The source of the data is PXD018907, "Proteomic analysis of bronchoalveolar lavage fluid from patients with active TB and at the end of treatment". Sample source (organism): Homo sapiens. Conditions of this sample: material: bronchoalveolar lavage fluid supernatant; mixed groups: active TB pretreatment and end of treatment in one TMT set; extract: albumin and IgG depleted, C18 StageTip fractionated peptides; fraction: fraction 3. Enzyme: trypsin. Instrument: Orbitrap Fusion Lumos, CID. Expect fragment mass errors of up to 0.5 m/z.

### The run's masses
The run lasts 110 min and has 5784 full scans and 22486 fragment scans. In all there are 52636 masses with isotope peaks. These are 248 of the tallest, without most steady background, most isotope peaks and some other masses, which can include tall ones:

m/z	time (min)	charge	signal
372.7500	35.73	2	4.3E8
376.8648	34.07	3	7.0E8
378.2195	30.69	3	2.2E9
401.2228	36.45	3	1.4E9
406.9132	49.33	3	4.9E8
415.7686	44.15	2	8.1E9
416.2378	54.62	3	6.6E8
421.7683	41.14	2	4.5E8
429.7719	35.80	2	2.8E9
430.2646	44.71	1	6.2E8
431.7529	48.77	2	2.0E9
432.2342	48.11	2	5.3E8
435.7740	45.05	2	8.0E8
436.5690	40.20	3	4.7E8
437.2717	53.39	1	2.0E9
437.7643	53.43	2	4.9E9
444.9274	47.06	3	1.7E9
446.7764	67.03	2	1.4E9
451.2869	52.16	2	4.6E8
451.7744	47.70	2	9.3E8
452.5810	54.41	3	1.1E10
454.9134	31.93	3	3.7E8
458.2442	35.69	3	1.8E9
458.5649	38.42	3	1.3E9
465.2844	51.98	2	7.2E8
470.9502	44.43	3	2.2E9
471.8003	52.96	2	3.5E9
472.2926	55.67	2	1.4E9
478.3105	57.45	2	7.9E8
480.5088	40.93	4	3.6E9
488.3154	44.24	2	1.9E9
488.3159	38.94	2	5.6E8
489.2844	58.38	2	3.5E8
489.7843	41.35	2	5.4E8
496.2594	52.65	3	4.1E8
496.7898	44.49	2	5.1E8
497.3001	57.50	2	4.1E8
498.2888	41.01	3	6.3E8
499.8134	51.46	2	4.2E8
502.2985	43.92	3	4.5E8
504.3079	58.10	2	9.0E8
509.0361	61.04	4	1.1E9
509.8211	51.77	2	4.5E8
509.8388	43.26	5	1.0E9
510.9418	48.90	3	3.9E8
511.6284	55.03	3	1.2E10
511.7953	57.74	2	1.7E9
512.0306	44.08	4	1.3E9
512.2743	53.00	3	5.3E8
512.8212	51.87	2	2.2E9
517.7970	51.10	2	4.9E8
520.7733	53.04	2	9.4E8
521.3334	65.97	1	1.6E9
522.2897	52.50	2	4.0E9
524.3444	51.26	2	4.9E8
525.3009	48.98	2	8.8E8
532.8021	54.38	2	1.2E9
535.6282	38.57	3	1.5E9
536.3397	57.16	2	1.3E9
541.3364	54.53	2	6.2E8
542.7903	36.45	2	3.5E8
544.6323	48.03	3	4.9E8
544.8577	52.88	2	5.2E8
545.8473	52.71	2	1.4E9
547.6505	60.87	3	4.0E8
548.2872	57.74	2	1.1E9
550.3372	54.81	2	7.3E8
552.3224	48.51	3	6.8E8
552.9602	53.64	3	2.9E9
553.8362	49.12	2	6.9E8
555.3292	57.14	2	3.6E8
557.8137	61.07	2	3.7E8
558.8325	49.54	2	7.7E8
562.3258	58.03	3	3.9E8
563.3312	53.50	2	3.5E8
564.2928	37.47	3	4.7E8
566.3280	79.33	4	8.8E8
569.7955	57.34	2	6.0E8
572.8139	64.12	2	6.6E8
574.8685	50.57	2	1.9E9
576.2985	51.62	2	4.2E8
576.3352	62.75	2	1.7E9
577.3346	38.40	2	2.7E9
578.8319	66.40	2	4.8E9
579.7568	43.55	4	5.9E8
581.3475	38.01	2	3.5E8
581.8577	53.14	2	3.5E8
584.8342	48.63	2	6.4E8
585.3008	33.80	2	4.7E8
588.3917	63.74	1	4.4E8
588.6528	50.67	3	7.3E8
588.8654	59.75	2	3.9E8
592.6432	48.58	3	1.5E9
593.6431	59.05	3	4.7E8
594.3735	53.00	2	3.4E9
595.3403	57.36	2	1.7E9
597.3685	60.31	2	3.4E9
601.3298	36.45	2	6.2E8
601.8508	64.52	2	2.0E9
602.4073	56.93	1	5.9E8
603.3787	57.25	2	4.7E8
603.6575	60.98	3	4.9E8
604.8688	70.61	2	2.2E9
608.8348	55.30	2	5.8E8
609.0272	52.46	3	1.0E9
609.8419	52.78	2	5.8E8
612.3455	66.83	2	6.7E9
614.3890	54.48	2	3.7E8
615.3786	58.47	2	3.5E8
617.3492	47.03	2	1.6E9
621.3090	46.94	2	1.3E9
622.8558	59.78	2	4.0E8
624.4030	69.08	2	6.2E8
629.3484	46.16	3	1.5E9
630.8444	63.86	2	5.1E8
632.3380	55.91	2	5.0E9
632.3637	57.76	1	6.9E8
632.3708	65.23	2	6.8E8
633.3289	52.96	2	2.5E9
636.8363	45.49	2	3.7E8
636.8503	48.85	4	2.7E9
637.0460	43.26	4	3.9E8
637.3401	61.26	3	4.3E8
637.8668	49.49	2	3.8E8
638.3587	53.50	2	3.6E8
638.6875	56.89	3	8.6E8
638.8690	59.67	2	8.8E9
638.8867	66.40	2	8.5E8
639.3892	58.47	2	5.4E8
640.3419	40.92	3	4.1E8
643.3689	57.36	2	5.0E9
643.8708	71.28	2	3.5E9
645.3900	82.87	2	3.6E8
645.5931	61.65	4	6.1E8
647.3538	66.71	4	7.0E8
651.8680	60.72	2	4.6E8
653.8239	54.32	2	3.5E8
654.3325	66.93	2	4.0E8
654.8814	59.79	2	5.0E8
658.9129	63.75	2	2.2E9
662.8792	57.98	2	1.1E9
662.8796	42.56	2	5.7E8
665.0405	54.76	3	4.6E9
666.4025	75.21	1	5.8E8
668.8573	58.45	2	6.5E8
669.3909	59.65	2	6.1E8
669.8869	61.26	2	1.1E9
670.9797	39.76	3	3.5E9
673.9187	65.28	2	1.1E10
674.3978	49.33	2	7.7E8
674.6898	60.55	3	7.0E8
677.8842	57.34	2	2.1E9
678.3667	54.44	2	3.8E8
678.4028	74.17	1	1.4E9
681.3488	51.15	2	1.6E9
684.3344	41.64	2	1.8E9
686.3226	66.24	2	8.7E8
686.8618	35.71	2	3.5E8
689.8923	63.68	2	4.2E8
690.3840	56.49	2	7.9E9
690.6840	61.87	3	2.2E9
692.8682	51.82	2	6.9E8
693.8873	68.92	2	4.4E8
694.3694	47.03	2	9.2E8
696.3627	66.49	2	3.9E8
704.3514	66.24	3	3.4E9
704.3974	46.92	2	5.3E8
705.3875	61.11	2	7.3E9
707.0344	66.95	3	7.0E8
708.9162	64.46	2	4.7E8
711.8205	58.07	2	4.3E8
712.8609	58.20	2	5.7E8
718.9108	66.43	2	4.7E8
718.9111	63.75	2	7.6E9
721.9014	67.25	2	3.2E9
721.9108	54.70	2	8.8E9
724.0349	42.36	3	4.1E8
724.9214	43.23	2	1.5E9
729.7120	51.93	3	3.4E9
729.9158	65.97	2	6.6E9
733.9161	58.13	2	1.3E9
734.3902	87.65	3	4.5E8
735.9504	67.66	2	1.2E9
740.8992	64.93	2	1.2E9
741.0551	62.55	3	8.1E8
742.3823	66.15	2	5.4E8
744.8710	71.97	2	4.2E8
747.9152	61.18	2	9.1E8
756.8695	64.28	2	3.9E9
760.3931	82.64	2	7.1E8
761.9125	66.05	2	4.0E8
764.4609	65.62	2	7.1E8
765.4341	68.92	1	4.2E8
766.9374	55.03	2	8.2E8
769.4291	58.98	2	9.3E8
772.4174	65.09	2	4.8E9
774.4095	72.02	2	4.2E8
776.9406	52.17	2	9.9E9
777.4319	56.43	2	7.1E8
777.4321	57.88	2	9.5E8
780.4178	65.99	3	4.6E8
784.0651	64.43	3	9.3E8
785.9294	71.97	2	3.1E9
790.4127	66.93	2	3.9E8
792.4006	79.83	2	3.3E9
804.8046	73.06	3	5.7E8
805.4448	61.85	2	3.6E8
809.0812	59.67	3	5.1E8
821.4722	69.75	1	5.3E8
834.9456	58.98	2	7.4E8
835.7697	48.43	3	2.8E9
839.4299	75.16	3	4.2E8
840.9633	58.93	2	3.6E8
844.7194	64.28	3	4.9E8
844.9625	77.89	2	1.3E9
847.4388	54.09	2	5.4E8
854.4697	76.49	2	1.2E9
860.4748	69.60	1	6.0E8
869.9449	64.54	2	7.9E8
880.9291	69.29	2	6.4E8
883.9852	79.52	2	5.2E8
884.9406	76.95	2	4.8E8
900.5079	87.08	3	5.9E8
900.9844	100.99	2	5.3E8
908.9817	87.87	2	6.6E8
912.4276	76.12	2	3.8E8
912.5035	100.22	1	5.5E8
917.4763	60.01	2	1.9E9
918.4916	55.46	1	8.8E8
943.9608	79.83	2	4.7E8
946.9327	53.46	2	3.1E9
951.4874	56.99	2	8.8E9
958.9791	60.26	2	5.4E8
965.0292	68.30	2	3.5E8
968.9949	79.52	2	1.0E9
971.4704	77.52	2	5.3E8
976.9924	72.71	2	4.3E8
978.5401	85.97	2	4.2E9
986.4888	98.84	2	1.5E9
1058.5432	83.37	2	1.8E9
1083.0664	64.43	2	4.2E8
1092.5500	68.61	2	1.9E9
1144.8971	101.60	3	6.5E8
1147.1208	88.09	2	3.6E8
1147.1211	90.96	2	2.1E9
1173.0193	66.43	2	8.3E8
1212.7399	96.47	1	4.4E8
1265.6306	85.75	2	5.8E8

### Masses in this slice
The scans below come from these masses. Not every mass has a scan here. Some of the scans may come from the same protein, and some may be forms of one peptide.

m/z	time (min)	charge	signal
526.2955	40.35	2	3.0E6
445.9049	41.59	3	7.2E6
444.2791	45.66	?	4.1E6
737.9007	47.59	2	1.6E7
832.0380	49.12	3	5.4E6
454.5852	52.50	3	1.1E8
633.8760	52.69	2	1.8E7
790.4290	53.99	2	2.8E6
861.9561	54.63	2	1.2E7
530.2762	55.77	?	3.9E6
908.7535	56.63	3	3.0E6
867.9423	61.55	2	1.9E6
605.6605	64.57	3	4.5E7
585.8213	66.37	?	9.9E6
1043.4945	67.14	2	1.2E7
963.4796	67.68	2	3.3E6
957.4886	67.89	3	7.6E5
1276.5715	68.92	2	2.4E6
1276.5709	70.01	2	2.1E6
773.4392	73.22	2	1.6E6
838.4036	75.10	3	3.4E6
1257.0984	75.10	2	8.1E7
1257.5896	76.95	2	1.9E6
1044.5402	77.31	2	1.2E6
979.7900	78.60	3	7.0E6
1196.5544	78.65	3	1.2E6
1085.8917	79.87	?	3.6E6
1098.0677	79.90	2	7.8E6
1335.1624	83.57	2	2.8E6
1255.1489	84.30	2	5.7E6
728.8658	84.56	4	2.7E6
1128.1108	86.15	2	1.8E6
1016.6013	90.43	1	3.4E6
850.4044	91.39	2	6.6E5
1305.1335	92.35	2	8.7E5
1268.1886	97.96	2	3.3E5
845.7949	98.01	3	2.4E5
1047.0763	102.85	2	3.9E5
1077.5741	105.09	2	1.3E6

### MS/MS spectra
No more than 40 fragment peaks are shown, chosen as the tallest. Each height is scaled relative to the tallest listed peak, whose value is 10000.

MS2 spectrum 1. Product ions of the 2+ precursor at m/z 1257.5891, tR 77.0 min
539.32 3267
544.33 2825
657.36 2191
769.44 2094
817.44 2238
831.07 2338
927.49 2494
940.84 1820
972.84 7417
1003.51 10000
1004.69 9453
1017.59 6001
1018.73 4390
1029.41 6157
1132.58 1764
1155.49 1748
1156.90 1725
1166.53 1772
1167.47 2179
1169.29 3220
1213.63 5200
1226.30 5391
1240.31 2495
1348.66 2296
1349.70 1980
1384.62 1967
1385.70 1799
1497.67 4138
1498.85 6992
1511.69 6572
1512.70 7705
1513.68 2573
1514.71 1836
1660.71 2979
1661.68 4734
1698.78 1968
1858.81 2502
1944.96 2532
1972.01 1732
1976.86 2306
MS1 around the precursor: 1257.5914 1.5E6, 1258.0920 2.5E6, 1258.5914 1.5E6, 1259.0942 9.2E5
Plausible peptides:
#1 [+229.1629]-GQELC[+57.0215]ADYSEN[+0.9840]TFTEYK[+229.1629] - almost certain
Protein: Vitamin D-binding protein (GC, P02774)
Assignments:
ion	m/z
y2	539.32
y4	769.44
y6	1017.59
y7	1132.58
y9	1348.66
y10	1511.69
b3	544.33
b4	657.36
b5	817.44
b7	1003.51
b8	1166.53
b11	1497.67
y6 M+1	1018.73
y9 M+1	1349.70
y10 M+1	1512.70

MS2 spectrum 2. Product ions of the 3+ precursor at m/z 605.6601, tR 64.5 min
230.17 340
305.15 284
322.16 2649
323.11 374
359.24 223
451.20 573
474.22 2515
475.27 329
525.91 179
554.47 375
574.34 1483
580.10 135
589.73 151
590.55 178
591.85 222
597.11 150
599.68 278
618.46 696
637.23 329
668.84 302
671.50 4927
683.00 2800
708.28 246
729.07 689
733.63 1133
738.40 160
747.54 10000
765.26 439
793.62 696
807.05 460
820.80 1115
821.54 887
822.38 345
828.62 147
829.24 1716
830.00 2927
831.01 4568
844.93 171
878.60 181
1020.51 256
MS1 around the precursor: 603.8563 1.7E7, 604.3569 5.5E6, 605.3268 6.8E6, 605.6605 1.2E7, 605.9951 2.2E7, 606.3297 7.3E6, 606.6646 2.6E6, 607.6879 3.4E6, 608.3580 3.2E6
Plausible peptides:
#1 [+229.1629]-EDYAGLK[+229.1629]EEFR - almost certain
Protein: Glutathione S-transferase omega-1 (GSTO1, P78417)
Assignments:
ion	m/z
y2	322.16
y3	451.20
y7(2+)	554.47
y9(2+)	671.50
y10(2+)	729.07
b1	359.24
b2	474.22
b3	637.23
b4	708.28
b5	765.26
b7(2+)	618.46
b8(2+)	683.00
b9(2+)	747.54
b10(2+)	820.80
y2-NH3	305.15
parent-H2O(3+)	599.68
b2 M+1	475.27

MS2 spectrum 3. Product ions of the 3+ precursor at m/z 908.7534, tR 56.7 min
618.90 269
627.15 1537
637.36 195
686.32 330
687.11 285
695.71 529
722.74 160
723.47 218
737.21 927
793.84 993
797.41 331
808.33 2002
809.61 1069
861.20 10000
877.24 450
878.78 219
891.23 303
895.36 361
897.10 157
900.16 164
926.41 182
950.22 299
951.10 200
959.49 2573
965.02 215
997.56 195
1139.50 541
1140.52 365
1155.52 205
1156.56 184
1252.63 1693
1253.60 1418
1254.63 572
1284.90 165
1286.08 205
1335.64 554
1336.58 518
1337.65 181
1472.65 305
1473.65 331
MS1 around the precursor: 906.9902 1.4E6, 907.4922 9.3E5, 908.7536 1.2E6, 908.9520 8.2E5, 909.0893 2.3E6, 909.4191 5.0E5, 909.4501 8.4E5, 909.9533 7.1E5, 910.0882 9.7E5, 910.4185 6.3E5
Plausible peptides:
#1 [+229.1629]-SC[+57.0215]ESN[+0.9840]SPFPVHPGTAEC[+57.0215]C[+57.0215]TK[+229.1629] - highly likely
Protein: Vitamin D-binding protein (GC, P02774)
Assignments:
ion	m/z
y3	637.36
y4	797.41
y5	926.41
y8	1155.52
y9	1252.63
y9(2+)	627.15
y12(2+)	793.84
b5	808.33
b6	895.36
b8	1139.50
b10	1335.64
b11	1472.65
b11(2+)	737.21
y10-H2O(2+)	686.32
b8 M+1	1140.52
y8 M+1	1156.56
y9 M+1	1253.60
b10 M+1	1336.58
b11 M+1	1473.65

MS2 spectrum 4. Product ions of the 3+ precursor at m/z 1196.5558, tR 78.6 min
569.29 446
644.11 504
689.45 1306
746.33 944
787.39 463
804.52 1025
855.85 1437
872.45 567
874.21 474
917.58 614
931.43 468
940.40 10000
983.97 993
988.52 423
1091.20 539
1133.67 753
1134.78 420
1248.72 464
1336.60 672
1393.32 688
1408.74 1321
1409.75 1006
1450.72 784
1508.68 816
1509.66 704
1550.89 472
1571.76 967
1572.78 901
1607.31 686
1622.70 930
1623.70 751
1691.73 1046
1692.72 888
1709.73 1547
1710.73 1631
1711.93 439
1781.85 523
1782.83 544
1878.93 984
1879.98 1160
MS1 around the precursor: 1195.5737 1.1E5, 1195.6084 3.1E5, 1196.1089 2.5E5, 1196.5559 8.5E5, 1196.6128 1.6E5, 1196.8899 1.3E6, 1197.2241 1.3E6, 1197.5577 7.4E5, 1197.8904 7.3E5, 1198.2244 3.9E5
Plausible peptides:
#1 [+229.1629]-HSDFASNC[+57.0215]C[+57.0215]SINSPPLYC[+57.0215]DSEIDAELK[+229.1629] - almost certain
Protein: Vitamin D-binding protein (GC, P02774)
Assignments:
ion	m/z
y4	689.45
y5	804.52
y6	917.58
y8	1133.67
y9	1248.72
y10	1408.74
y11	1571.76
y13	1781.85
y14	1878.93
y14(2+)	940.40
y15(2+)	983.97
b3	569.29
b5	787.39
b7	988.52
b11	1508.68
b12	1622.70
b13	1709.73
b13(2+)	855.85
b13-H2O	1691.73
y8 M+1	1134.78
y10 M+1	1409.75
b11 M+1	1509.66
y11 M+1	1572.78
b12 M+1	1623.70
b13-H2O M+1	1692.72
b13 M+1	1710.73
y13 M+1	1782.83
y14 M+1	1879.98

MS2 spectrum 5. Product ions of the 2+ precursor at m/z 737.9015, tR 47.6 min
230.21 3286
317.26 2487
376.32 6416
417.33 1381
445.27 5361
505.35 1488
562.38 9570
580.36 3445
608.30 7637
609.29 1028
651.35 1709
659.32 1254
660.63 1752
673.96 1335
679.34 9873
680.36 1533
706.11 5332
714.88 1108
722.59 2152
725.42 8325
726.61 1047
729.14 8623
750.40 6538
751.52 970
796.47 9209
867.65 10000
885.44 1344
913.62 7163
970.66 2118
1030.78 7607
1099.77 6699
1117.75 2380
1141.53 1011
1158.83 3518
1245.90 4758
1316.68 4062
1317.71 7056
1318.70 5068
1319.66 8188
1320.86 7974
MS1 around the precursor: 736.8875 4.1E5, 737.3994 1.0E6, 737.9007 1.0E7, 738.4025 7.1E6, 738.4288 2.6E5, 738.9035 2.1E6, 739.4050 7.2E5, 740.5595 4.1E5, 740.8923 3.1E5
Plausible peptides:
#1 [+229.1629]-SQYAAYGEK[+229.1629] - almost certain
Protein: Vitamin D-binding protein (GC, P02774)
Assignments:
ion	m/z
y1	376.32
y2	505.35
y3	562.38
y4	725.42
y5	796.47
y6	867.65
y8	1158.83
b1	317.26
b2	445.27
b3	608.30
b4	679.34
b5	750.40
b6	913.62
b7	970.66
y8-NH3	1141.53
a2	417.33
a3	580.36
a4	651.35
a6	885.44
parent-H2O(2+)	729.14
b3 M+1	609.29
b4 M+1	680.36
y4 M+1	726.61
b5 M+1	751.52

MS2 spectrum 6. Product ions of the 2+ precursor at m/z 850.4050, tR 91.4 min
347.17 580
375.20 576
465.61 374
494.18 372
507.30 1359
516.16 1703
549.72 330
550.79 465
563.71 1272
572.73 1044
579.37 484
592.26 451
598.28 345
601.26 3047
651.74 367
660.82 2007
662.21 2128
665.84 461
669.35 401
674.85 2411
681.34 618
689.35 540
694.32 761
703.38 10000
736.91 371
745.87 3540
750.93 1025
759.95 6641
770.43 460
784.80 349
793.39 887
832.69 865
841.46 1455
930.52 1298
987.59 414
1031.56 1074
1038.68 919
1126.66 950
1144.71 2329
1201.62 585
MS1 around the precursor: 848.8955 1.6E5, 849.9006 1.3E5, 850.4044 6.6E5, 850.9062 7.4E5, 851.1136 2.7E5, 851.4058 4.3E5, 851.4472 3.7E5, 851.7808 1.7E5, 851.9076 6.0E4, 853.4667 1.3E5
Plausible peptides:
#1 [+229.1629]-MGEDMHTIGFGIY - almost certain
Protein: Calpain-2 catalytic subunit (CAPN2, P17655)
Assignments:
ion	m/z
y6	669.35
y7	770.43
y9	1038.68
b4	662.21
b5	793.39
b6	930.52
b7	1031.56
b8	1144.71
b9	1201.62
b9(2+)	601.26
b10(2+)	674.85
b11(2+)	703.38
b12(2+)	759.95
b8-H2O	1126.66
parent-H2O(2+)	841.46

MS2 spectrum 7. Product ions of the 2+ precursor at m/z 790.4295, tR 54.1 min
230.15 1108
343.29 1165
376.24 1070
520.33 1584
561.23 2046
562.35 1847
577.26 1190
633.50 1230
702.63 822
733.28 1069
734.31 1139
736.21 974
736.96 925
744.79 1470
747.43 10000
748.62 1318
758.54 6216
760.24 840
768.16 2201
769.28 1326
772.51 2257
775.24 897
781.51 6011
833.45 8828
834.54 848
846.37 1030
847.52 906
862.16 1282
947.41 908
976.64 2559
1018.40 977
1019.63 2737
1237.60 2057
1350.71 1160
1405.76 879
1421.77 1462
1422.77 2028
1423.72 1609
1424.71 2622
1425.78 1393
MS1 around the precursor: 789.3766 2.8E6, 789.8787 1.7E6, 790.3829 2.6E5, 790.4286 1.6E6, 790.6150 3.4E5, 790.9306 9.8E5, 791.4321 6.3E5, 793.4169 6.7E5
Plausible peptides:
#1 [+229.1629]-ITC[+57.0215]GGN[+0.9840]NIGSK[+229.1629] - highly likely
Protein: Immunoglobulin lambda variable 3-9 (IGLV3-9, A0A075B6K5) (or a close relative)
Assignments:
ion	m/z
y1	376.24
y3	520.33
y4	633.50
y5	747.43
y8	976.64
y10	1237.60
b1	343.29
b6	833.45
b7	947.41
parent-H2O(2+)	781.51
y5 M+1	748.62
b6 M+1	834.54

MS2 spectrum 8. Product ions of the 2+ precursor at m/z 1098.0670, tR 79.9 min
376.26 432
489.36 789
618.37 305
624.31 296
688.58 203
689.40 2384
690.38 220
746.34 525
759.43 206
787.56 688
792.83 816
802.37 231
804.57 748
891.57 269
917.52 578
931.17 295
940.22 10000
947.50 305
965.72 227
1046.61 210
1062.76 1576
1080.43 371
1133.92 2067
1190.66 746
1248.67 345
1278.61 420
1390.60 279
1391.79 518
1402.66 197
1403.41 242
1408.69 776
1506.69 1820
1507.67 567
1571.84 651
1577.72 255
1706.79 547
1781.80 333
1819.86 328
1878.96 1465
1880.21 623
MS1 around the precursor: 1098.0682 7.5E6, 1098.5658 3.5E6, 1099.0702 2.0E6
Against scan 4, this peptide measures about 1392.53 Da lighter. Shared peaks include scan 4's y5, y6, y9, y10, y11, y13, y14 and y14(2+).
Plausible peptides:
#1 [+229.1629]-SPPLYC[+57.0215]DSEIDAELK[+229.1629] - almost certain
Protein: Vitamin D-binding protein (GC, P02774)
Assignments:
ion	m/z
y1	376.26
y2	489.36
y3	618.37
y4	689.40
y5	804.57
y6	917.52
y7	1046.61
y9	1248.67
y10	1408.69
y11	1571.84
y13	1781.80
y13(2+)	891.57
y14	1878.96
y14(2+)	940.22
b4	624.31
b5	787.56
b6	947.50
b7	1062.76
b9	1278.61
b11	1506.69
b12	1577.72
b13	1706.79
b14	1819.86
y10-H2O	1390.60
y14-H2O(2+)	931.17
a5	759.43
y4 M+1	690.38
b11 M+1	1507.67

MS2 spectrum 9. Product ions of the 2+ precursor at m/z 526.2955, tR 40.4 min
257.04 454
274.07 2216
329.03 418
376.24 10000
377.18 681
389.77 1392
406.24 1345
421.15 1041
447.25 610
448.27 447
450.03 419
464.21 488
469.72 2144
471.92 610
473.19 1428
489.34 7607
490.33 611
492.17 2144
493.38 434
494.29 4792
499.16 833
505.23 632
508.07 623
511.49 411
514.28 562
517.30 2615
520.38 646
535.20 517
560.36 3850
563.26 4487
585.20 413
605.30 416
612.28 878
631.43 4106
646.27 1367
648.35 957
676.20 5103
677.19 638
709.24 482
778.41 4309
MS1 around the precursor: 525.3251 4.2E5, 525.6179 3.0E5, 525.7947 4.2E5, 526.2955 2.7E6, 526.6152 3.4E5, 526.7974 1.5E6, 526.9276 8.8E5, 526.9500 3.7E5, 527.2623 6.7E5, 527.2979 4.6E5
Plausible peptides:
#1 LC[+57.0215]M[+15.9949]AALK[+229.1629] - almost certain
Protein: Vitamin D-binding protein (GC, P02774)
Assignments:
ion	m/z
y1	376.24
y2	489.34
y3	560.36
y4	631.43
y5	778.41
y5(2+)	389.77
y6(2+)	469.72
b2	274.07
b3	421.15
b4	492.17
b5	563.26
b6	676.20
b2-NH3	257.04
a4	464.21
a5	535.20
parent-H2O(2+)	517.30
y1 M+1	377.18
y2 M+1	490.33
b6 M+1	677.19

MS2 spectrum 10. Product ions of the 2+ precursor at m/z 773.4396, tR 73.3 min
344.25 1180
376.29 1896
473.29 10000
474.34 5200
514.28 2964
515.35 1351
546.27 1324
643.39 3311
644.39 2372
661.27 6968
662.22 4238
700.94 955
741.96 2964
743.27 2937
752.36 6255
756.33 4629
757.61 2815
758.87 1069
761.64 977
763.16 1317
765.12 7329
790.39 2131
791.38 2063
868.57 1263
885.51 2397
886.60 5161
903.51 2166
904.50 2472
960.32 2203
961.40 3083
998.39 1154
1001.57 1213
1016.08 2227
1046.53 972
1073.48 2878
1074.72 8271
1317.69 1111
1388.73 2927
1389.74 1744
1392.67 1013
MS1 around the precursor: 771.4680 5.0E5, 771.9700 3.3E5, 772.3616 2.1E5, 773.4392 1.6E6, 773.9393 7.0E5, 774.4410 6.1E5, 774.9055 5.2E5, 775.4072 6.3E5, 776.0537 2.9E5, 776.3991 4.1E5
Plausible peptides:
#1 [+229.1629]-NAMDEIGLPK[+229.1629] - almost certain
Protein: Ras GTPase-activating-like protein IQGAP1 (IQGAP1, P46940)
Assignments:
ion	m/z
y1	376.29
y2	473.29
y4	643.39
y5	756.33
y6	885.51
b1	344.25
b3	546.27
b4	661.27
b5	790.39
b6	903.51
b7	960.32
b8	1073.48
y6-NH3	868.57

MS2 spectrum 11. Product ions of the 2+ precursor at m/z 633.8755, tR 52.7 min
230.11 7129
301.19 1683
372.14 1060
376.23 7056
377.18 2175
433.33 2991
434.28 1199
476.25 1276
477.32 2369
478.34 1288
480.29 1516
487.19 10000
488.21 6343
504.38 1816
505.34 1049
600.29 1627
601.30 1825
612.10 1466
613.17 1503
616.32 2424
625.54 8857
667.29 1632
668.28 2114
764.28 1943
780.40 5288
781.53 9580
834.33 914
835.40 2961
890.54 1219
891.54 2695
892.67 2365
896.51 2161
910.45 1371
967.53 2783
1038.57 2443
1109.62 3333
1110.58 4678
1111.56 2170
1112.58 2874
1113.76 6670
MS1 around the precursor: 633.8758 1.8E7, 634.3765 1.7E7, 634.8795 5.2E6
Plausible peptides:
#1 [+229.1629]-AADLYQK[+229.1629] - almost certain
Protein: Ras GTPase-activating-like protein IQGAP1 (IQGAP1, P46940)
Assignments:
ion	m/z
y1	376.23
y2	504.38
y3	667.29
y4	780.40
b1	301.19
b2	372.14
b3	487.19
b4	600.29
b6	891.54
y1 M+1	377.18

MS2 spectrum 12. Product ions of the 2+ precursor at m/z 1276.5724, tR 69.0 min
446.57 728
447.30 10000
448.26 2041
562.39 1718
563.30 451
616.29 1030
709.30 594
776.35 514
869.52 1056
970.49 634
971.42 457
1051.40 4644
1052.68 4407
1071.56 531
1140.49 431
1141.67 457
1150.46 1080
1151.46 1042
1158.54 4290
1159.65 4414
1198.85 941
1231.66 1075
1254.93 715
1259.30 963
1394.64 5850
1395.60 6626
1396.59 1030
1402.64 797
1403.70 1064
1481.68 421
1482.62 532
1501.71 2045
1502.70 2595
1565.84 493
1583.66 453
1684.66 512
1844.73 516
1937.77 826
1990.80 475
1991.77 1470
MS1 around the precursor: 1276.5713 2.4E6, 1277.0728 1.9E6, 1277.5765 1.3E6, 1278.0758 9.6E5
Plausible peptides:
#1 [+229.1629]-SLGEC[+57.0215]C[+57.0215]DVEDSTTC[+57.0215]FN[+0.9840]AK[+229.1629] - highly likely
Protein: Vitamin D-binding protein (GC, P02774)
Assignments:
ion	m/z
y2	447.30
y3	562.39
y4	709.30
y5	869.52
y6	970.49
y7	1071.56
y8	1158.54
y10	1402.64
y11	1501.71
b4	616.29
b5	776.35
b7	1051.40
b8	1150.46
b10	1394.64
b11	1481.68
b15	1990.80
y8-H2O	1140.49
y8-NH3	1141.67
y2 M+1	448.26
y3 M+1	563.30
y6 M+1	971.42

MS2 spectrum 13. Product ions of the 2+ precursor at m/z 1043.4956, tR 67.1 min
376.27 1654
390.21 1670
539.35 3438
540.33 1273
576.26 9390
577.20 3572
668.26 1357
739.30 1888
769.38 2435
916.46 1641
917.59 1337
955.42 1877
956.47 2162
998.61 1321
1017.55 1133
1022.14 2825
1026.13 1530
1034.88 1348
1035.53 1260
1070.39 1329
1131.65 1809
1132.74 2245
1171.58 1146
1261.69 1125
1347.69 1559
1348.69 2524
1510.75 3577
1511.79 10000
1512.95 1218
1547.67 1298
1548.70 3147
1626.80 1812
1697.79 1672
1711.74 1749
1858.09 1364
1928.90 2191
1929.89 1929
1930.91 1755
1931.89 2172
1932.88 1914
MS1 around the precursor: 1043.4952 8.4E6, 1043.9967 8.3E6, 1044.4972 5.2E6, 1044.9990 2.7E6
Relative to scan 1, this peptide measures about 428.19 Da lighter. The peaks in common include scan 1's y2, y4 and y6.
Plausible peptides:
#1 [+229.1629]-C[+57.0215]ADYSENTFTEYK[+229.1629] - almost certain
Protein: Vitamin D-binding protein (GC, P02774)
Assignments:
ion	m/z
y1	376.27
y2	539.35
y3	668.26
y4	769.38
y5	916.46
y6	1017.55
y7	1131.65
y9	1347.69
y10	1510.75
b1	390.21
b3	576.26
b4	739.30
b6	955.42
b11	1547.67
y2 M+1	540.33
b3 M+1	577.20

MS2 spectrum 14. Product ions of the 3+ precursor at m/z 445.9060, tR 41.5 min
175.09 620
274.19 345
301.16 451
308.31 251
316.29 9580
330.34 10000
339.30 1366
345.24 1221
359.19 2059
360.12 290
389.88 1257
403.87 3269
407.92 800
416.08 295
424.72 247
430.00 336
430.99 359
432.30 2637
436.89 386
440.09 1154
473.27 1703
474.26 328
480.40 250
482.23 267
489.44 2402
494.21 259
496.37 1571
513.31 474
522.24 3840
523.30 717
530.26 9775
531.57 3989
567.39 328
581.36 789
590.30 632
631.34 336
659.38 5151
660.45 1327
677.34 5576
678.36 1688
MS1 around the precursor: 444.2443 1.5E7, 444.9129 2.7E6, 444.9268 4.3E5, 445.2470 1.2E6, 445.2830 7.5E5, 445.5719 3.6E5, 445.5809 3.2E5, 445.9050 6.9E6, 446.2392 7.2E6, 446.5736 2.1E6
Plausible peptides:
#1 [+229.1629]-EYHFGQAVR - almost certain
Protein: Complement factor H (CFH, P08603)
Assignments:
ion	m/z
y1	175.09
y2	274.19
y3	345.24
y4	473.27
y5	530.26
y6	677.34
y6(2+)	339.30
y7(2+)	407.92
y8(2+)	489.44
b1	359.19
b2	522.24
b3	659.38
b3(2+)	330.34
b4(2+)	403.87
b5(2+)	432.30
b6(2+)	496.37
b7(2+)	531.57
b8(2+)	581.36
a2	494.21
a3	631.34
parent-H2O(3+)	440.09
b1 M+1	360.12
y4 M+1	474.26
b2 M+1	523.30
b3 M+1	660.45
y6 M+1	678.36

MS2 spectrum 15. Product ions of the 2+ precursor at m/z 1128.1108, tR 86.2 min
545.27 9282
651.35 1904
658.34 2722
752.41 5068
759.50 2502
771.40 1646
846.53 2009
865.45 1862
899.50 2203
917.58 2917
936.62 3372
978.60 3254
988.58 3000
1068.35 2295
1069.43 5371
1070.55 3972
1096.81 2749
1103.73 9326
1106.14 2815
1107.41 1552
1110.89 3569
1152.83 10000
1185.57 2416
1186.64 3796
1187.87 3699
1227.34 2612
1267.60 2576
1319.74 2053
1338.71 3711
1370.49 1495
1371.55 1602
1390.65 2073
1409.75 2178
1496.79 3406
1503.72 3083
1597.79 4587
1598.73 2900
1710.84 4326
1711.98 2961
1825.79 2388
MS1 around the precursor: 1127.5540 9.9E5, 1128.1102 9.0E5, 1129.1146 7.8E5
Plausible peptides:
#1 [+229.1629]-SIDITSAADSEAITFQK[+229.1629] - almost certain
Protein: Calpain-2 catalytic subunit (CAPN2, P17655)
Assignments:
ion	m/z
y3	651.35
y4	752.41
y5	865.45
y6	936.62
y8	1152.83
y9	1267.60
y10	1338.71
y11	1409.75
y12	1496.79
y13	1597.79
y14	1710.84
y15	1825.79
b3	545.27
b4	658.34
b5	759.50
b6	846.53
b7	917.58
b8	988.58
b11	1319.74
b12	1390.65
b13	1503.72
b7-H2O	899.50
y13 M+1	1598.73
y14 M+1	1711.98

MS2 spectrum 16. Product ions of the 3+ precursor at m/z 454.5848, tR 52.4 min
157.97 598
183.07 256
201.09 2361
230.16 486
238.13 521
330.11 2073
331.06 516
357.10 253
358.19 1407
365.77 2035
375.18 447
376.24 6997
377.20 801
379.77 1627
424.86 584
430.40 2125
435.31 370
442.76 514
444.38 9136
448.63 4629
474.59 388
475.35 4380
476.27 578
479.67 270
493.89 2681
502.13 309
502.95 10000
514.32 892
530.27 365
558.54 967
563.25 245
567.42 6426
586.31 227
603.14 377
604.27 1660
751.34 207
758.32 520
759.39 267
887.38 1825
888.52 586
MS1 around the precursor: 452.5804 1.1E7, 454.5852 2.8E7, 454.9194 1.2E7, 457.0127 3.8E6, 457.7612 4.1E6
Plausible peptides:
#1 [+229.1629]-EDFEHVK[+229.1629] - about even
#2 [+229.1629]-EDFHEVK[+229.1629] - less likely
These differ by one swap of neighbours.
Protein: Cadherin-1 (CDH1, P12830), if the peptide is right
Assignments, assuming the first:
ion	m/z
y1	376.24
y2	475.35
y6(2+)	502.13
b5	887.38
b5(2+)	444.38
b6(2+)	493.89
y1-H2O	358.19
b3-NH3	604.27
b5-H2O(2+)	435.31
parent-H2O(3+)	448.63
y1 M+1	377.20
y2 M+1	476.27

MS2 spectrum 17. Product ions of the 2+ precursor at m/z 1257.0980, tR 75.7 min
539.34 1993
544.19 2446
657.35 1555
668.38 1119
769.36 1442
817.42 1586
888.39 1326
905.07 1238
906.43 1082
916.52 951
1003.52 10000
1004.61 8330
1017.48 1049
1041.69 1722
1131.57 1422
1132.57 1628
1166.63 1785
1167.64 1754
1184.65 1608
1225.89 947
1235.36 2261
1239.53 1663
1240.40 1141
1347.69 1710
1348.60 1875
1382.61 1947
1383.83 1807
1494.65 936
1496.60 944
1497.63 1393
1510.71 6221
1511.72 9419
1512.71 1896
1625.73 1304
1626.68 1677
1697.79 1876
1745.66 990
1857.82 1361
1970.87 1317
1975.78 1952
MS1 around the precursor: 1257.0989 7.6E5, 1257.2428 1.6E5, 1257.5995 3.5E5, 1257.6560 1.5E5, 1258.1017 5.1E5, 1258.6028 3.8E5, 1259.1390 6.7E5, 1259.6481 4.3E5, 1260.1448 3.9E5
Against scan 1, this peptide measures about 0.98 Da lighter. Shared peaks include scan 1's b3, b4, b5, b7, b8, y2, y4 and y6.
Plausible peptides:
#1 [+229.1629]-GQELC[+57.0215]ADYSENTFTEYK[+229.1629] - almost certain
Protein: Vitamin D-binding protein (GC, P02774)
Assignments:
ion	m/z
y2	539.34
y3	668.38
y4	769.36
y5	916.52
y6	1017.48
y7	1131.57
y9	1347.69
y10	1510.71
y11	1625.73
b3	544.19
b4	657.35
b5	817.42
b6	888.39
b7	1003.52
b8	1166.63
b10	1382.61
b11	1496.60

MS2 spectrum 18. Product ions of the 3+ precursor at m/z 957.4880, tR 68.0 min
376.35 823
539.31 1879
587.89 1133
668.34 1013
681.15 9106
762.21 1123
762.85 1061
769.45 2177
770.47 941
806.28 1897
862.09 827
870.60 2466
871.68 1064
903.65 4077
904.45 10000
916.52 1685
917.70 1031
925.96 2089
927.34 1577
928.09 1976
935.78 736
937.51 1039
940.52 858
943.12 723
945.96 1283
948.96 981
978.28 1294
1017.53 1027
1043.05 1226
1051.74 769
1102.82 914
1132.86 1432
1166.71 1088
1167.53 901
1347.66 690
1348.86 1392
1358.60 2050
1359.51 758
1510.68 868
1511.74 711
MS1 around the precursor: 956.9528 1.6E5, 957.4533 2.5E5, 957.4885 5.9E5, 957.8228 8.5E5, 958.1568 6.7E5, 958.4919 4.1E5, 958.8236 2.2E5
Relative to scan 17, the neutral mass is about 357.26 Da heavier. Recurring here: scan 17's y2, y3, y4, y5, y6, y9 and y10.
Plausible peptides:
#1 [+229.1629]-K[+229.1629]GQELC[+57.0215]ADYSENTFTEYK[+229.1629] - almost certain
Protein: Vitamin D-binding protein (GC, P02774)
Assignments:
ion	m/z
y1	376.35
y2	539.31
y3	668.34
y4	769.45
y5	916.52
y6	1017.53
y9	1347.66
y10	1510.68
b6(2+)	587.89
b8(2+)	681.15
b9(2+)	762.85
b10(2+)	806.28
b11(2+)	870.60
b12(2+)	927.34
b13(2+)	978.28
b14(2+)	1051.74
b16(2+)	1166.71
y4 M+1	770.47
y5 M+1	917.70
y10 M+1	1511.74

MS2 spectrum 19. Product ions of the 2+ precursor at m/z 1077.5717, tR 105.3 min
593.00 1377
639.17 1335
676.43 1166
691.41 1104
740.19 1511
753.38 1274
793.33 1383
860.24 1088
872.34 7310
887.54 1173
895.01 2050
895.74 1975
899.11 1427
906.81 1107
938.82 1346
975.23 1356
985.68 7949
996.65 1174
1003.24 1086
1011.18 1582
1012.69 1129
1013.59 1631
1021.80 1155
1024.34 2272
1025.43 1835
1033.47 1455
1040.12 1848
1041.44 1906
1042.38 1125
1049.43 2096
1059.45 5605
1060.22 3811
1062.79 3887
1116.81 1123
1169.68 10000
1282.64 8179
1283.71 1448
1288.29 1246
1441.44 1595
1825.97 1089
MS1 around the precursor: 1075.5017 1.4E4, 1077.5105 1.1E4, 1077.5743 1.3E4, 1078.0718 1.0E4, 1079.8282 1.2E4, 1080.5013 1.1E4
Plausible peptides:
#1 [+229.1629]-VPTADLEDVLPLAEDITN - about even
Protein: Vitamin D-binding protein (GC, P02774), if the peptide is right
Assignments:
ion	m/z
y8	872.34
y9	985.68
y13	1441.44
y17	1825.97
b9	1169.68
b10	1282.64
b10 M+1	1283.71

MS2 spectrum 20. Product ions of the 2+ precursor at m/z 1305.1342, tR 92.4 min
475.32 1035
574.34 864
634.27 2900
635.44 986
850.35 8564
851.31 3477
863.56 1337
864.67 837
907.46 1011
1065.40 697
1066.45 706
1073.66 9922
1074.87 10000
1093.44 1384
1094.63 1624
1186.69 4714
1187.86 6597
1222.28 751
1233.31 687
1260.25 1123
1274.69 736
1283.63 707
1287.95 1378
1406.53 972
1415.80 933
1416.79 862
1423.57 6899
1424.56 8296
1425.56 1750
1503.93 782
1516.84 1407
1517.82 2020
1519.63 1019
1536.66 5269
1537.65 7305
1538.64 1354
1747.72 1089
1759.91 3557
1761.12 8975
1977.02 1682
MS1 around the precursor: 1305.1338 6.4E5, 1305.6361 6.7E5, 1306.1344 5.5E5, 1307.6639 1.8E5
Plausible peptides:
#1 [+229.1629]-EC[+57.0215]DTDGWTNDIPIC[+57.0215]EVVK[+229.1629] - almost certain
Protein: Complement factor H (CFH, P08603)
Assignments:
ion	m/z
y2	475.32
y3	574.34
y5	863.56
y7	1073.66
y8	1186.69
y10	1415.80
y11	1516.84
y13	1759.91
b3	634.27
b5	850.35
b6	907.46
b7	1093.44
b10	1423.57
b11	1536.66
y9-H2O	1283.63
b10-NH3	1406.53
b11-NH3	1519.63
a7	1065.40
b3 M+1	635.44
b5 M+1	851.31
y5 M+1	864.67
y10 M+1	1416.79

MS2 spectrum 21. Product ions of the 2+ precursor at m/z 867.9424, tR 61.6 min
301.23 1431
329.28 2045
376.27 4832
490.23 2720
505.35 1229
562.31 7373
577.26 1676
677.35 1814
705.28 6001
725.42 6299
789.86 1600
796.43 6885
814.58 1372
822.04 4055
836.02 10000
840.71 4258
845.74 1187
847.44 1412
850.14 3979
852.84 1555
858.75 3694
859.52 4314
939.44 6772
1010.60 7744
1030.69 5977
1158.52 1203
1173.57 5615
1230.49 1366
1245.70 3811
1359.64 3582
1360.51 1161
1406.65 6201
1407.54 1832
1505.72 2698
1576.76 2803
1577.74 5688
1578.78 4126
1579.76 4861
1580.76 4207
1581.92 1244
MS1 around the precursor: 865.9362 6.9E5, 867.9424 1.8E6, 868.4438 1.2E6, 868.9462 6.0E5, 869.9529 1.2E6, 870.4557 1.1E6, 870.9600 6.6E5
Plausible peptides:
#1 [+229.1629]-VC[+57.0215]SQ[+0.9840]YAAYGEK[+229.1629] - about even
Protein: Vitamin D-binding protein (GC, P02774), if the peptide is right
Assignments:
ion	m/z
y1	376.27
y2	505.35
y3	562.31
y4	725.42
y5	796.43
y7	1030.69
y10	1406.65
b1	329.28
b4	705.28
b6	939.44
b7	1010.60
b8	1173.57
b9	1230.49
b10	1359.64
a1	301.23
a4	677.35
parent-H2O(2+)	858.75
b10 M+1	1360.51
y10 M+1	1407.54

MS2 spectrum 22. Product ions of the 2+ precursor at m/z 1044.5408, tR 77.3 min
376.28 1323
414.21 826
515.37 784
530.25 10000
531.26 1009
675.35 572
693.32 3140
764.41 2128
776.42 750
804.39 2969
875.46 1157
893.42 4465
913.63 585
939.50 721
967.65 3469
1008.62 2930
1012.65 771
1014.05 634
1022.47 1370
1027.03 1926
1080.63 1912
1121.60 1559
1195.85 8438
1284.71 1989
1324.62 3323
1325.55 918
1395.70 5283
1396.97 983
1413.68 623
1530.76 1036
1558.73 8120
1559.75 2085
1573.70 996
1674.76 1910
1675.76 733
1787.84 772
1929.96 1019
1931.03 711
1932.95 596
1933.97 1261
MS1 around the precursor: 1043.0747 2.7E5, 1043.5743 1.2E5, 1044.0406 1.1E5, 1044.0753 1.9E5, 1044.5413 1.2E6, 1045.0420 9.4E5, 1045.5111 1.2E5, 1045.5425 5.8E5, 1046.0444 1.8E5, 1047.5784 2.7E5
Plausible peptides:
#1 [+229.1629]-AITC[+57.0215]EYLDEAYPGK[+229.1629] - almost certain
Protein: Glutathione S-transferase omega-1 (GSTO1, P78417)
Assignments:
ion	m/z
y1	376.28
y3	530.25
y4	693.32
y5	764.41
y6	893.42
y7	1008.62
y8	1121.60
y9	1284.71
y10	1413.68
y11	1573.70
y12	1674.76
y13	1787.84
b2	414.21
b3	515.37
b5	804.39
b6	967.65
b7	1080.63
b9	1324.62
b10	1395.70
b11	1558.73
y6-H2O	875.46
a5	776.42
a6	939.50
a11	1530.76
y3 M+1	531.26
b9 M+1	1325.55
b11 M+1	1559.75
y12 M+1	1675.76

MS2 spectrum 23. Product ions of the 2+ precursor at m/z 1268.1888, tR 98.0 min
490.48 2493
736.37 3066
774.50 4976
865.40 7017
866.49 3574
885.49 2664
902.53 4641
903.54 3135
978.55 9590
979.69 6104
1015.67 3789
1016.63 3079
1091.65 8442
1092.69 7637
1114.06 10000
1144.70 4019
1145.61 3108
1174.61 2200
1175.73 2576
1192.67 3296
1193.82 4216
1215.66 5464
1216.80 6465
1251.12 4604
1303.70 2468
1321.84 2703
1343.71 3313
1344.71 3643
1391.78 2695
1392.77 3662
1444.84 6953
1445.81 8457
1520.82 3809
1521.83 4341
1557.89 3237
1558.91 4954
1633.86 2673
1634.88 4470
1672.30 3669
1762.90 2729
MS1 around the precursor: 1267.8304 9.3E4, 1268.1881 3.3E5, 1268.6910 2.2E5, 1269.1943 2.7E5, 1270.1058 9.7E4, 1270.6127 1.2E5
Plausible peptides:
#1 [+229.1629]-DVYEELLTQAEIQGNINK[+229.1629] - almost certain
Protein: Ras GTPase-activating-like protein IQGAP1 (IQGAP1, P46940)
Assignments:
ion	m/z
y2	490.48
y5	774.50
y6	902.53
y7	1015.67
y8	1144.70
y9	1215.66
y10	1343.71
y11	1444.84
y12	1557.89
b4	736.37
b5	865.40
b6	978.55
b7	1091.65
b8	1192.67
b10	1391.78
b11	1520.82
b12	1633.86
y6-NH3	885.49
b8-H2O	1174.61
b8-NH3	1175.73
b9-NH3	1303.70
b5 M+1	866.49
y6 M+1	903.54
b6 M+1	979.69
y7 M+1	1016.63
y8 M+1	1145.61
b11 M+1	1521.83

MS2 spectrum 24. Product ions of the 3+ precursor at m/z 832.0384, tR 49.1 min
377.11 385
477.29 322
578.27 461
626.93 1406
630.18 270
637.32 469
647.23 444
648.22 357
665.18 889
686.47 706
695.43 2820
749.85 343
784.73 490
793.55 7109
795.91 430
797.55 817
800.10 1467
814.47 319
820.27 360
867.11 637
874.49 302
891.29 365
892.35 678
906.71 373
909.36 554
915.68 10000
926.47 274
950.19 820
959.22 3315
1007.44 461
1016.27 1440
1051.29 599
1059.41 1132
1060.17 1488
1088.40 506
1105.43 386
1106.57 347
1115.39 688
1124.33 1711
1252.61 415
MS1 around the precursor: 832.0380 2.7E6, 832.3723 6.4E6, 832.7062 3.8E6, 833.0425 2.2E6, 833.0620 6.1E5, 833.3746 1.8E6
Relative to scan 3, this peptide measures about 230.14 Da lighter. Shared peaks include that scan's y3, y4, y5, y9, y9(2+) and y12(2+). Moved by the same mass: scan 3's b6 to 665.18, b8 to 909.36, b10 to 1105.43.
Plausible peptides:
#1 SC[+57.0215]ESNSPFPVHPGTAEC[+57.0215]C[+57.0215]TK[+229.1629] - almost certain
Protein: Vitamin D-binding protein (GC, P02774)
Assignments:
ion	m/z
y2	477.29
y3	637.32
y4	797.55
y5	926.47
y9	1252.61
y9(2+)	626.93
y10(2+)	695.43
y12(2+)	793.55
y13(2+)	867.11
y14(2+)	915.68
y15(2+)	959.22
y16(2+)	1016.27
y17(2+)	1059.41
y18(2+)	1124.33
b3	377.11
b6	665.18
b8	909.36
b10	1105.43
b19(2+)	1060.17
y10-H2O(2+)	686.47
y15-H2O(2+)	950.19
b6-H2O	647.23
b8-H2O	891.29
b8-NH3	892.35
b10-NH3	1088.40

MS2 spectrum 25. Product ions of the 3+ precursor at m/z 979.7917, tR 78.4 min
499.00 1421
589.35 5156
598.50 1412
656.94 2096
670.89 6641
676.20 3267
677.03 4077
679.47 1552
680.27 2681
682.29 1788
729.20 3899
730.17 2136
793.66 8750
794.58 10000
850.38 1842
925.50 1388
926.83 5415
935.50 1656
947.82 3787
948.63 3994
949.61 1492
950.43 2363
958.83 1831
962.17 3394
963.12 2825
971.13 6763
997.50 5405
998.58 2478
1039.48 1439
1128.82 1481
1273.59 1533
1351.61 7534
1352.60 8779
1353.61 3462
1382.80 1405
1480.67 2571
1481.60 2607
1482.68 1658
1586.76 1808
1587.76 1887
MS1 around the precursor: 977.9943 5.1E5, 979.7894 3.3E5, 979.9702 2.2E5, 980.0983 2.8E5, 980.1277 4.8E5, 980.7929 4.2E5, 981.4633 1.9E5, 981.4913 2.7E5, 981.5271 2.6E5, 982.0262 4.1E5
Plausible peptides:
#1 [+229.1629]-HQPQ[+0.9840]EFPTYVEPTNDEIC[+57.0215]EAFR - about even
#2 [+229.1629]-HQ[+0.9840]PQEFPTYVEPTNDEIC[+57.0215]EAFR - about even
Positional isomers that this scan does not fully resolve.
Protein: Vitamin D-binding protein (GC, P02774)
Assignments, assuming the first:
ion	m/z
y5	682.29
y8	1039.48
y11	1351.61
y11(2+)	676.20
y12	1480.67
y16(2+)	971.13
b5	850.38
b6	997.50
b8(2+)	598.50
b9(2+)	680.27
b10(2+)	729.20
b11	1586.76
b11(2+)	793.66
b14(2+)	950.43
b17(2+)	1128.82
b6 M+1	998.58
y12 M+1	1481.60
b11 M+1	1587.76

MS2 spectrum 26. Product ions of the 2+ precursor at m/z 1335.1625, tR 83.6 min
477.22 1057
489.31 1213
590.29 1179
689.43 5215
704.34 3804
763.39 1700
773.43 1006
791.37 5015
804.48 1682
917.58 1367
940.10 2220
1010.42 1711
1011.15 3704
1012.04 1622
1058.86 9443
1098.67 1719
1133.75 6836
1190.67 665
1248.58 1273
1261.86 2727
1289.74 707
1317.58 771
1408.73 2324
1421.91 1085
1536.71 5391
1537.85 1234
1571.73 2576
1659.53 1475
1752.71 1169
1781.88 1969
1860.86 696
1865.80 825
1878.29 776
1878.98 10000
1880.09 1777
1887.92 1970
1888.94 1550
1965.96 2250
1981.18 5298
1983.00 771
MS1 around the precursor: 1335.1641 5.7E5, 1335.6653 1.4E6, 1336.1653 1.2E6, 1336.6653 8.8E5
Relative to scan 8, this peptide measures about 474.19 Da heavier. Shared peaks include that scan's y5, y6, y9, y10, y11, y13, y14 and y14(2+). Shifted by that mass: that scan's b4 to 1098.67 (b8 here), b7 to 1536.71 (b11 here), b9 to 1752.71 (b13 here).
Plausible peptides:
#1 [+229.1629]-C[+57.0215]SINSPPLYC[+57.0215]DSEIDAELK[+229.1629] - almost certain
Protein: Vitamin D-binding protein (GC, P02774)
Assignments:
ion	m/z
y2	489.31
y4	689.43
y5	804.48
y6	917.58
y8	1133.75
y9	1248.58
y10	1408.73
y11	1571.73
y13	1781.88
y14	1878.98
y14(2+)	940.10
y15	1965.96
b2	477.22
b3	590.29
b4	704.34
b5	791.37
b8	1098.67
b11	1536.71
b13	1752.71
b14	1865.80
y14-H2O	1860.86
b5-H2O	773.43
a5	763.39
b11 M+1	1537.85
y14 M+1	1880.09

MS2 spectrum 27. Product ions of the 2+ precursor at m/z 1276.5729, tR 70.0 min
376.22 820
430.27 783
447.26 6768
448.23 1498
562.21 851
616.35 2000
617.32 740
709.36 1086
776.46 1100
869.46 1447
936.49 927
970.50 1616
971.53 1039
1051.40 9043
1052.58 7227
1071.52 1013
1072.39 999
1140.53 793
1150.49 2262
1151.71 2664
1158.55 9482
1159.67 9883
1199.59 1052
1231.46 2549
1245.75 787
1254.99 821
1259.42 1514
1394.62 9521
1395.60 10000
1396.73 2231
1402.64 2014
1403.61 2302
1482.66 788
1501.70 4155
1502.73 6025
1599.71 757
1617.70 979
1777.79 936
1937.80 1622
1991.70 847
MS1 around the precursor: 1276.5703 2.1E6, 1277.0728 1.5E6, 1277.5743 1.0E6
The same precursor as scan 12. The peaks in common include scan 12's y3, y4, y5, y6, y7, y8, y10 and y11.
Plausible peptides:
#1 [+229.1629]-SLGEC[+57.0215]C[+57.0215]DVEDSTTC[+57.0215]FN[+0.9840]AK[+229.1629] - almost certain
Protein: Vitamin D-binding protein (GC, P02774)
Assignments:
ion	m/z
y1	376.22
y2	447.26
y3	562.21
y4	709.36
y5	869.46
y6	970.50
y7	1071.52
y8	1158.55
y10	1402.64
y11	1501.70
b4	616.35
b5	776.46
b6	936.49
b7	1051.40
b8	1150.49
b10	1394.62
y8-H2O	1140.53
y12-NH3	1599.71
y2 M+1	448.23
b4 M+1	617.32
y6 M+1	971.53
b7 M+1	1052.58
b10 M+1	1395.60

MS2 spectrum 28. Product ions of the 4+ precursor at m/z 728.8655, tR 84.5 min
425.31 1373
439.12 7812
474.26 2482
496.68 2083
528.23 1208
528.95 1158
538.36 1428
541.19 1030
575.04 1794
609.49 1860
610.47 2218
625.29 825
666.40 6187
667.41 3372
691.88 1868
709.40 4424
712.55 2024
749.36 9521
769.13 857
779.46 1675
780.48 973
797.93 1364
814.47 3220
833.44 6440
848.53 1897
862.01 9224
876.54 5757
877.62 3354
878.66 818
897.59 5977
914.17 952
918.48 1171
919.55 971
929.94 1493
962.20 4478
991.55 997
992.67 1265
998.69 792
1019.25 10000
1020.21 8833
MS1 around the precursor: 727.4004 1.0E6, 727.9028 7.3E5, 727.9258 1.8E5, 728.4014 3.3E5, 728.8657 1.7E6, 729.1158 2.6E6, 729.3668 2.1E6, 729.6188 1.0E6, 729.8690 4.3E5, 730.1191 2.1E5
Plausible peptides:
#1 [+229.1629]-EDPAYLHYYDPAGAEDPLGAIHLR - highly likely
Protein: Pleckstrin (PLEK, P08567)
Assignments:
ion	m/z
y3	425.31
y4	538.36
y5	609.49
y6	666.40
y7	779.46
y8	876.54
y9	991.55
y17(2+)	929.94
b2	474.26
b6	918.48
b7(2+)	528.23
b16(2+)	1019.25
y12(2+) or b4-NH3	625.29
y6 M+1	667.41
y7 M+1	780.48
y8 M+1	877.62

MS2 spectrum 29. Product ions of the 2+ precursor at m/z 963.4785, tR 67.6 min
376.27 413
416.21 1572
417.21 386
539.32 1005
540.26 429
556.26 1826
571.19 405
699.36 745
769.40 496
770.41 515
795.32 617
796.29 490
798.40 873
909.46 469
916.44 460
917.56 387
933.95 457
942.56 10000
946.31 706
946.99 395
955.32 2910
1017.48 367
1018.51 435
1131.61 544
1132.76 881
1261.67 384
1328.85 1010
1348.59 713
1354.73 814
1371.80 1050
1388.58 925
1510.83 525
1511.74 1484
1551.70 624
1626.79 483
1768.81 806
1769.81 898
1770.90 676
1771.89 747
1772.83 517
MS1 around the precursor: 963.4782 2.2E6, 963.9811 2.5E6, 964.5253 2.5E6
Relative to scan 13, the neutral mass is about 160.03 Da lighter. Shared peaks include that scan's y1, y2, y4, y5, y6, y7 and y10. Shifted by that mass: scan 13's b3 to 416.21 (b2 here), b6 to 795.32 (b5 here).
Plausible peptides:
#1 [+229.1629]-ADYSENTFTEYK[+229.1629] - almost certain
Protein: Vitamin D-binding protein (GC, P02774)
Assignments:
ion	m/z
y1	376.27
y2	539.32
y4	769.40
y5	916.44
y6	1017.48
y7	1131.61
y10	1510.83
b2	416.21
b5	795.32
b6	909.46
parent-NH3(2+)	955.32
b2 M+1	417.21
y2 M+1	540.26

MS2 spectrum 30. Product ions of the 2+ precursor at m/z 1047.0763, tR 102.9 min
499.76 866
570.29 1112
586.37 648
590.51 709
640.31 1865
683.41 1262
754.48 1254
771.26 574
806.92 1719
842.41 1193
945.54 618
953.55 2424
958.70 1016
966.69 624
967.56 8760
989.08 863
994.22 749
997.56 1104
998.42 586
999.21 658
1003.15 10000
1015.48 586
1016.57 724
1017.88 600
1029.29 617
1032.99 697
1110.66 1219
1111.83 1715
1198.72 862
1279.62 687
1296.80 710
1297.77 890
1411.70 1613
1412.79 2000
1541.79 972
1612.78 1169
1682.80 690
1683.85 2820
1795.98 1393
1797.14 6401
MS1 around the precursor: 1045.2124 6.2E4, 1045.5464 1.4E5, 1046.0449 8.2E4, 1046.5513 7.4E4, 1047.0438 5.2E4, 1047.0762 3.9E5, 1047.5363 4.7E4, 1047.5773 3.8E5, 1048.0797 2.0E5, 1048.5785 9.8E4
Plausible peptides:
#1 [+229.1629]-IGGILANELSVDEAALHAA - almost certain
Protein: Ras GTPase-activating-like protein IQGAP1 (IQGAP1, P46940) (or a close relative)
Assignments:
ion	m/z
b4	570.29
b5	683.41
b6	754.48
b8	997.56
b9	1110.66
b11	1296.80
b12	1411.70
b15	1682.80
b16	1795.98
b11-NH3	1279.62
b8 M+1	998.42

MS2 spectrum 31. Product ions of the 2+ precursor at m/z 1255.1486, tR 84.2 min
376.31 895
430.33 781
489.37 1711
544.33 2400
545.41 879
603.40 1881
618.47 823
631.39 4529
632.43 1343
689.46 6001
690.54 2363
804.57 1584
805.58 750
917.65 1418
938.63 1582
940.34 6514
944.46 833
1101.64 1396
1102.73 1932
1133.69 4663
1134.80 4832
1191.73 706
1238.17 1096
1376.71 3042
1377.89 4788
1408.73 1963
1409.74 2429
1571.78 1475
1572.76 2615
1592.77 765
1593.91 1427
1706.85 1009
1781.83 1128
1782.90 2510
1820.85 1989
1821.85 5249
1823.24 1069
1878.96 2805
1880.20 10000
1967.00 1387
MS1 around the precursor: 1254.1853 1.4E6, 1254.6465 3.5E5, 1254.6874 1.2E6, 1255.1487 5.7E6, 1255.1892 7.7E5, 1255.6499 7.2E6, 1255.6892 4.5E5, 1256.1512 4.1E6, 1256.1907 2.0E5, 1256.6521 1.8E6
Relative to scan 26, this peptide measures about 160.03 Da lighter. Recurring here: that scan's y5, y6, y8, y10, y11, y13, y14 and y14(2+). Moved by the same mass: that scan's b3 to 430.33 (b2 here), b4 to 544.33 (b3 here), b5 to 631.39 (b4 here), b8 to 938.63 (b7 here), b11 to 1376.71 (b10 here).
Plausible peptides:
#1 [+229.1629]-SINSPPLYC[+57.0215]DSEIDAELK[+229.1629] - almost certain
Protein: Vitamin D-binding protein (GC, P02774)
Assignments:
ion	m/z
y1	376.31
y2	489.37
y3	618.47
y4	689.46
y5	804.57
y6	917.65
y8	1133.69
y10	1408.73
y11	1571.78
y13	1781.83
y14	1878.96
y14(2+)	940.34
b2	430.33
b3	544.33
b4	631.39
b7	938.63
b8	1101.64
b10	1376.71
b12	1592.77
b14	1820.85
a4	603.40
b3 M+1	545.41
b4 M+1	632.43
y4 M+1	690.54
y5 M+1	805.58

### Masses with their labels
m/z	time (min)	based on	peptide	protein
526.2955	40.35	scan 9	LC[+57.0215]M[+15.9949]AALK[+229.1629]	GC
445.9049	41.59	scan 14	[+229.1629]-EYHFGQAVR	CFH
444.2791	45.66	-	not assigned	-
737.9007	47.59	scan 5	[+229.1629]-SQYAAYGEK[+229.1629]	GC
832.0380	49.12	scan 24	SC[+57.0215]ESNSPFPVHPGTAEC[+57.0215]C[+57.0215]TK[+229.1629]	GC
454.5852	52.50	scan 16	[+229.1629]-EDFEHVK[+229.1629] (only a guess)	CDH1, if the peptide is right
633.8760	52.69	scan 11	[+229.1629]-AADLYQK[+229.1629]	IQGAP1
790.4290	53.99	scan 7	[+229.1629]-ITC[+57.0215]GGN[+0.9840]NIGSK[+229.1629]	IGLV3-9 (or a close relative)
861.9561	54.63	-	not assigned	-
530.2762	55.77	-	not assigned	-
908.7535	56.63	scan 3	[+229.1629]-SC[+57.0215]ESN[+0.9840]SPFPVHPGTAEC[+57.0215]C[+57.0215]TK[+229.1629]	GC
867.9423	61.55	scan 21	[+229.1629]-VC[+57.0215]SQ[+0.9840]YAAYGEK[+229.1629] (only a guess)	GC, if the peptide is right
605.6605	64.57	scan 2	[+229.1629]-EDYAGLK[+229.1629]EEFR	GSTO1
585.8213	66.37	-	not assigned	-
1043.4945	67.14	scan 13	[+229.1629]-C[+57.0215]ADYSENTFTEYK[+229.1629]	GC
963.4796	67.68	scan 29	[+229.1629]-ADYSENTFTEYK[+229.1629]	GC
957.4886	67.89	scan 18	[+229.1629]-K[+229.1629]GQELC[+57.0215]ADYSENTFTEYK[+229.1629]	GC
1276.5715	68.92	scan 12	[+229.1629]-SLGEC[+57.0215]C[+57.0215]DVEDSTTC[+57.0215]FN[+0.9840]AK[+229.1629]	GC
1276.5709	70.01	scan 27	[+229.1629]-SLGEC[+57.0215]C[+57.0215]DVEDSTTC[+57.0215]FN[+0.9840]AK[+229.1629]	GC
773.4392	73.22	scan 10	[+229.1629]-NAMDEIGLPK[+229.1629]	IQGAP1
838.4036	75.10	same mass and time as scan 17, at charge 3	[+229.1629]-GQELC[+57.0215]ADYSENTFTEYK[+229.1629]	GC
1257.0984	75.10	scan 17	[+229.1629]-GQELC[+57.0215]ADYSENTFTEYK[+229.1629]	GC
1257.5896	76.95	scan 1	[+229.1629]-GQELC[+57.0215]ADYSEN[+0.9840]TFTEYK[+229.1629]	GC
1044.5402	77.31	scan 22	[+229.1629]-AITC[+57.0215]EYLDEAYPGK[+229.1629]	GSTO1
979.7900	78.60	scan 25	[+229.1629]-HQPQ[+0.9840]EFPTYVEPTNDEIC[+57.0215]EAFR (site uncertain)	GC
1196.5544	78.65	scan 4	[+229.1629]-HSDFASNC[+57.0215]C[+57.0215]SINSPPLYC[+57.0215]DSEIDAELK[+229.1629]	GC
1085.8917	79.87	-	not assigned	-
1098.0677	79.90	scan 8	[+229.1629]-SPPLYC[+57.0215]DSEIDAELK[+229.1629]	GC
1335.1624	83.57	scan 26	[+229.1629]-C[+57.0215]SINSPPLYC[+57.0215]DSEIDAELK[+229.1629]	GC
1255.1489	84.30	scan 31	[+229.1629]-SINSPPLYC[+57.0215]DSEIDAELK[+229.1629]	GC
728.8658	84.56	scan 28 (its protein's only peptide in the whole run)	[+229.1629]-EDPAYLHYYDPAGAEDPLGAIHLR	PLEK (rests on one peptide)
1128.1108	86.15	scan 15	[+229.1629]-SIDITSAADSEAITFQK[+229.1629]	CAPN2
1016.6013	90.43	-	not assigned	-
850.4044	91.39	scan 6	[+229.1629]-MGEDMHTIGFGIY	CAPN2
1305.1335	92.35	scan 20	[+229.1629]-EC[+57.0215]DTDGWTNDIPIC[+57.0215]EVVK[+229.1629]	CFH
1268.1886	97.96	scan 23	[+229.1629]-DVYEELLTQAEIQGNINK[+229.1629]	IQGAP1
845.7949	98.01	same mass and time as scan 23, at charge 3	[+229.1629]-DVYEELLTQAEIQGNINK[+229.1629]	IQGAP1
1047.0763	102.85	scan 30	[+229.1629]-IGGILANELSVDEAALHAA	IQGAP1 (or a close relative)
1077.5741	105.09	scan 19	[+229.1629]-VPTADLEDVLPLAEDITN (uncertain)	GC, if the peptide is right

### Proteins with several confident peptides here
- Scans 1, 3, 4, 5, 8, 9, 12, 13, 17, 18, 24, 25, 26, 27, 29 and 31: 13 peptides of Vitamin D-binding protein (GC, P02774). These scans cover residues 95-114, 121-149, 221-229, 371-388, 402-419 and 445-471 of its 474 residues. Scans 19 and 21 may belong here too.
- Scans 2 and 22: 2 peptides of Glutathione S-transferase omega-1 (GSTO1, P78417). These scans cover residues 87-100 and 137-147 of its 241 residues.
- Scans 6 and 15: 2 peptides of Calpain-2 catalytic subunit (CAPN2, P17655). These scans cover residues 241-257 and 422-434 of its 700 residues.
- Scans 10, 11, 23 and 30: 4 peptides of Ras GTPase-activating-like protein IQGAP1 (IQGAP1, P46940). These scans cover residues 121-130, 202-220, 285-302 and 425-431 of its 1657 residues. 1 of the peptides could also come from a close relative.
- Scans 14 and 20: 2 peptides of Complement factor H (CFH, P08603). These scans cover residues 128-145 and 167-175 of its 1231 residues.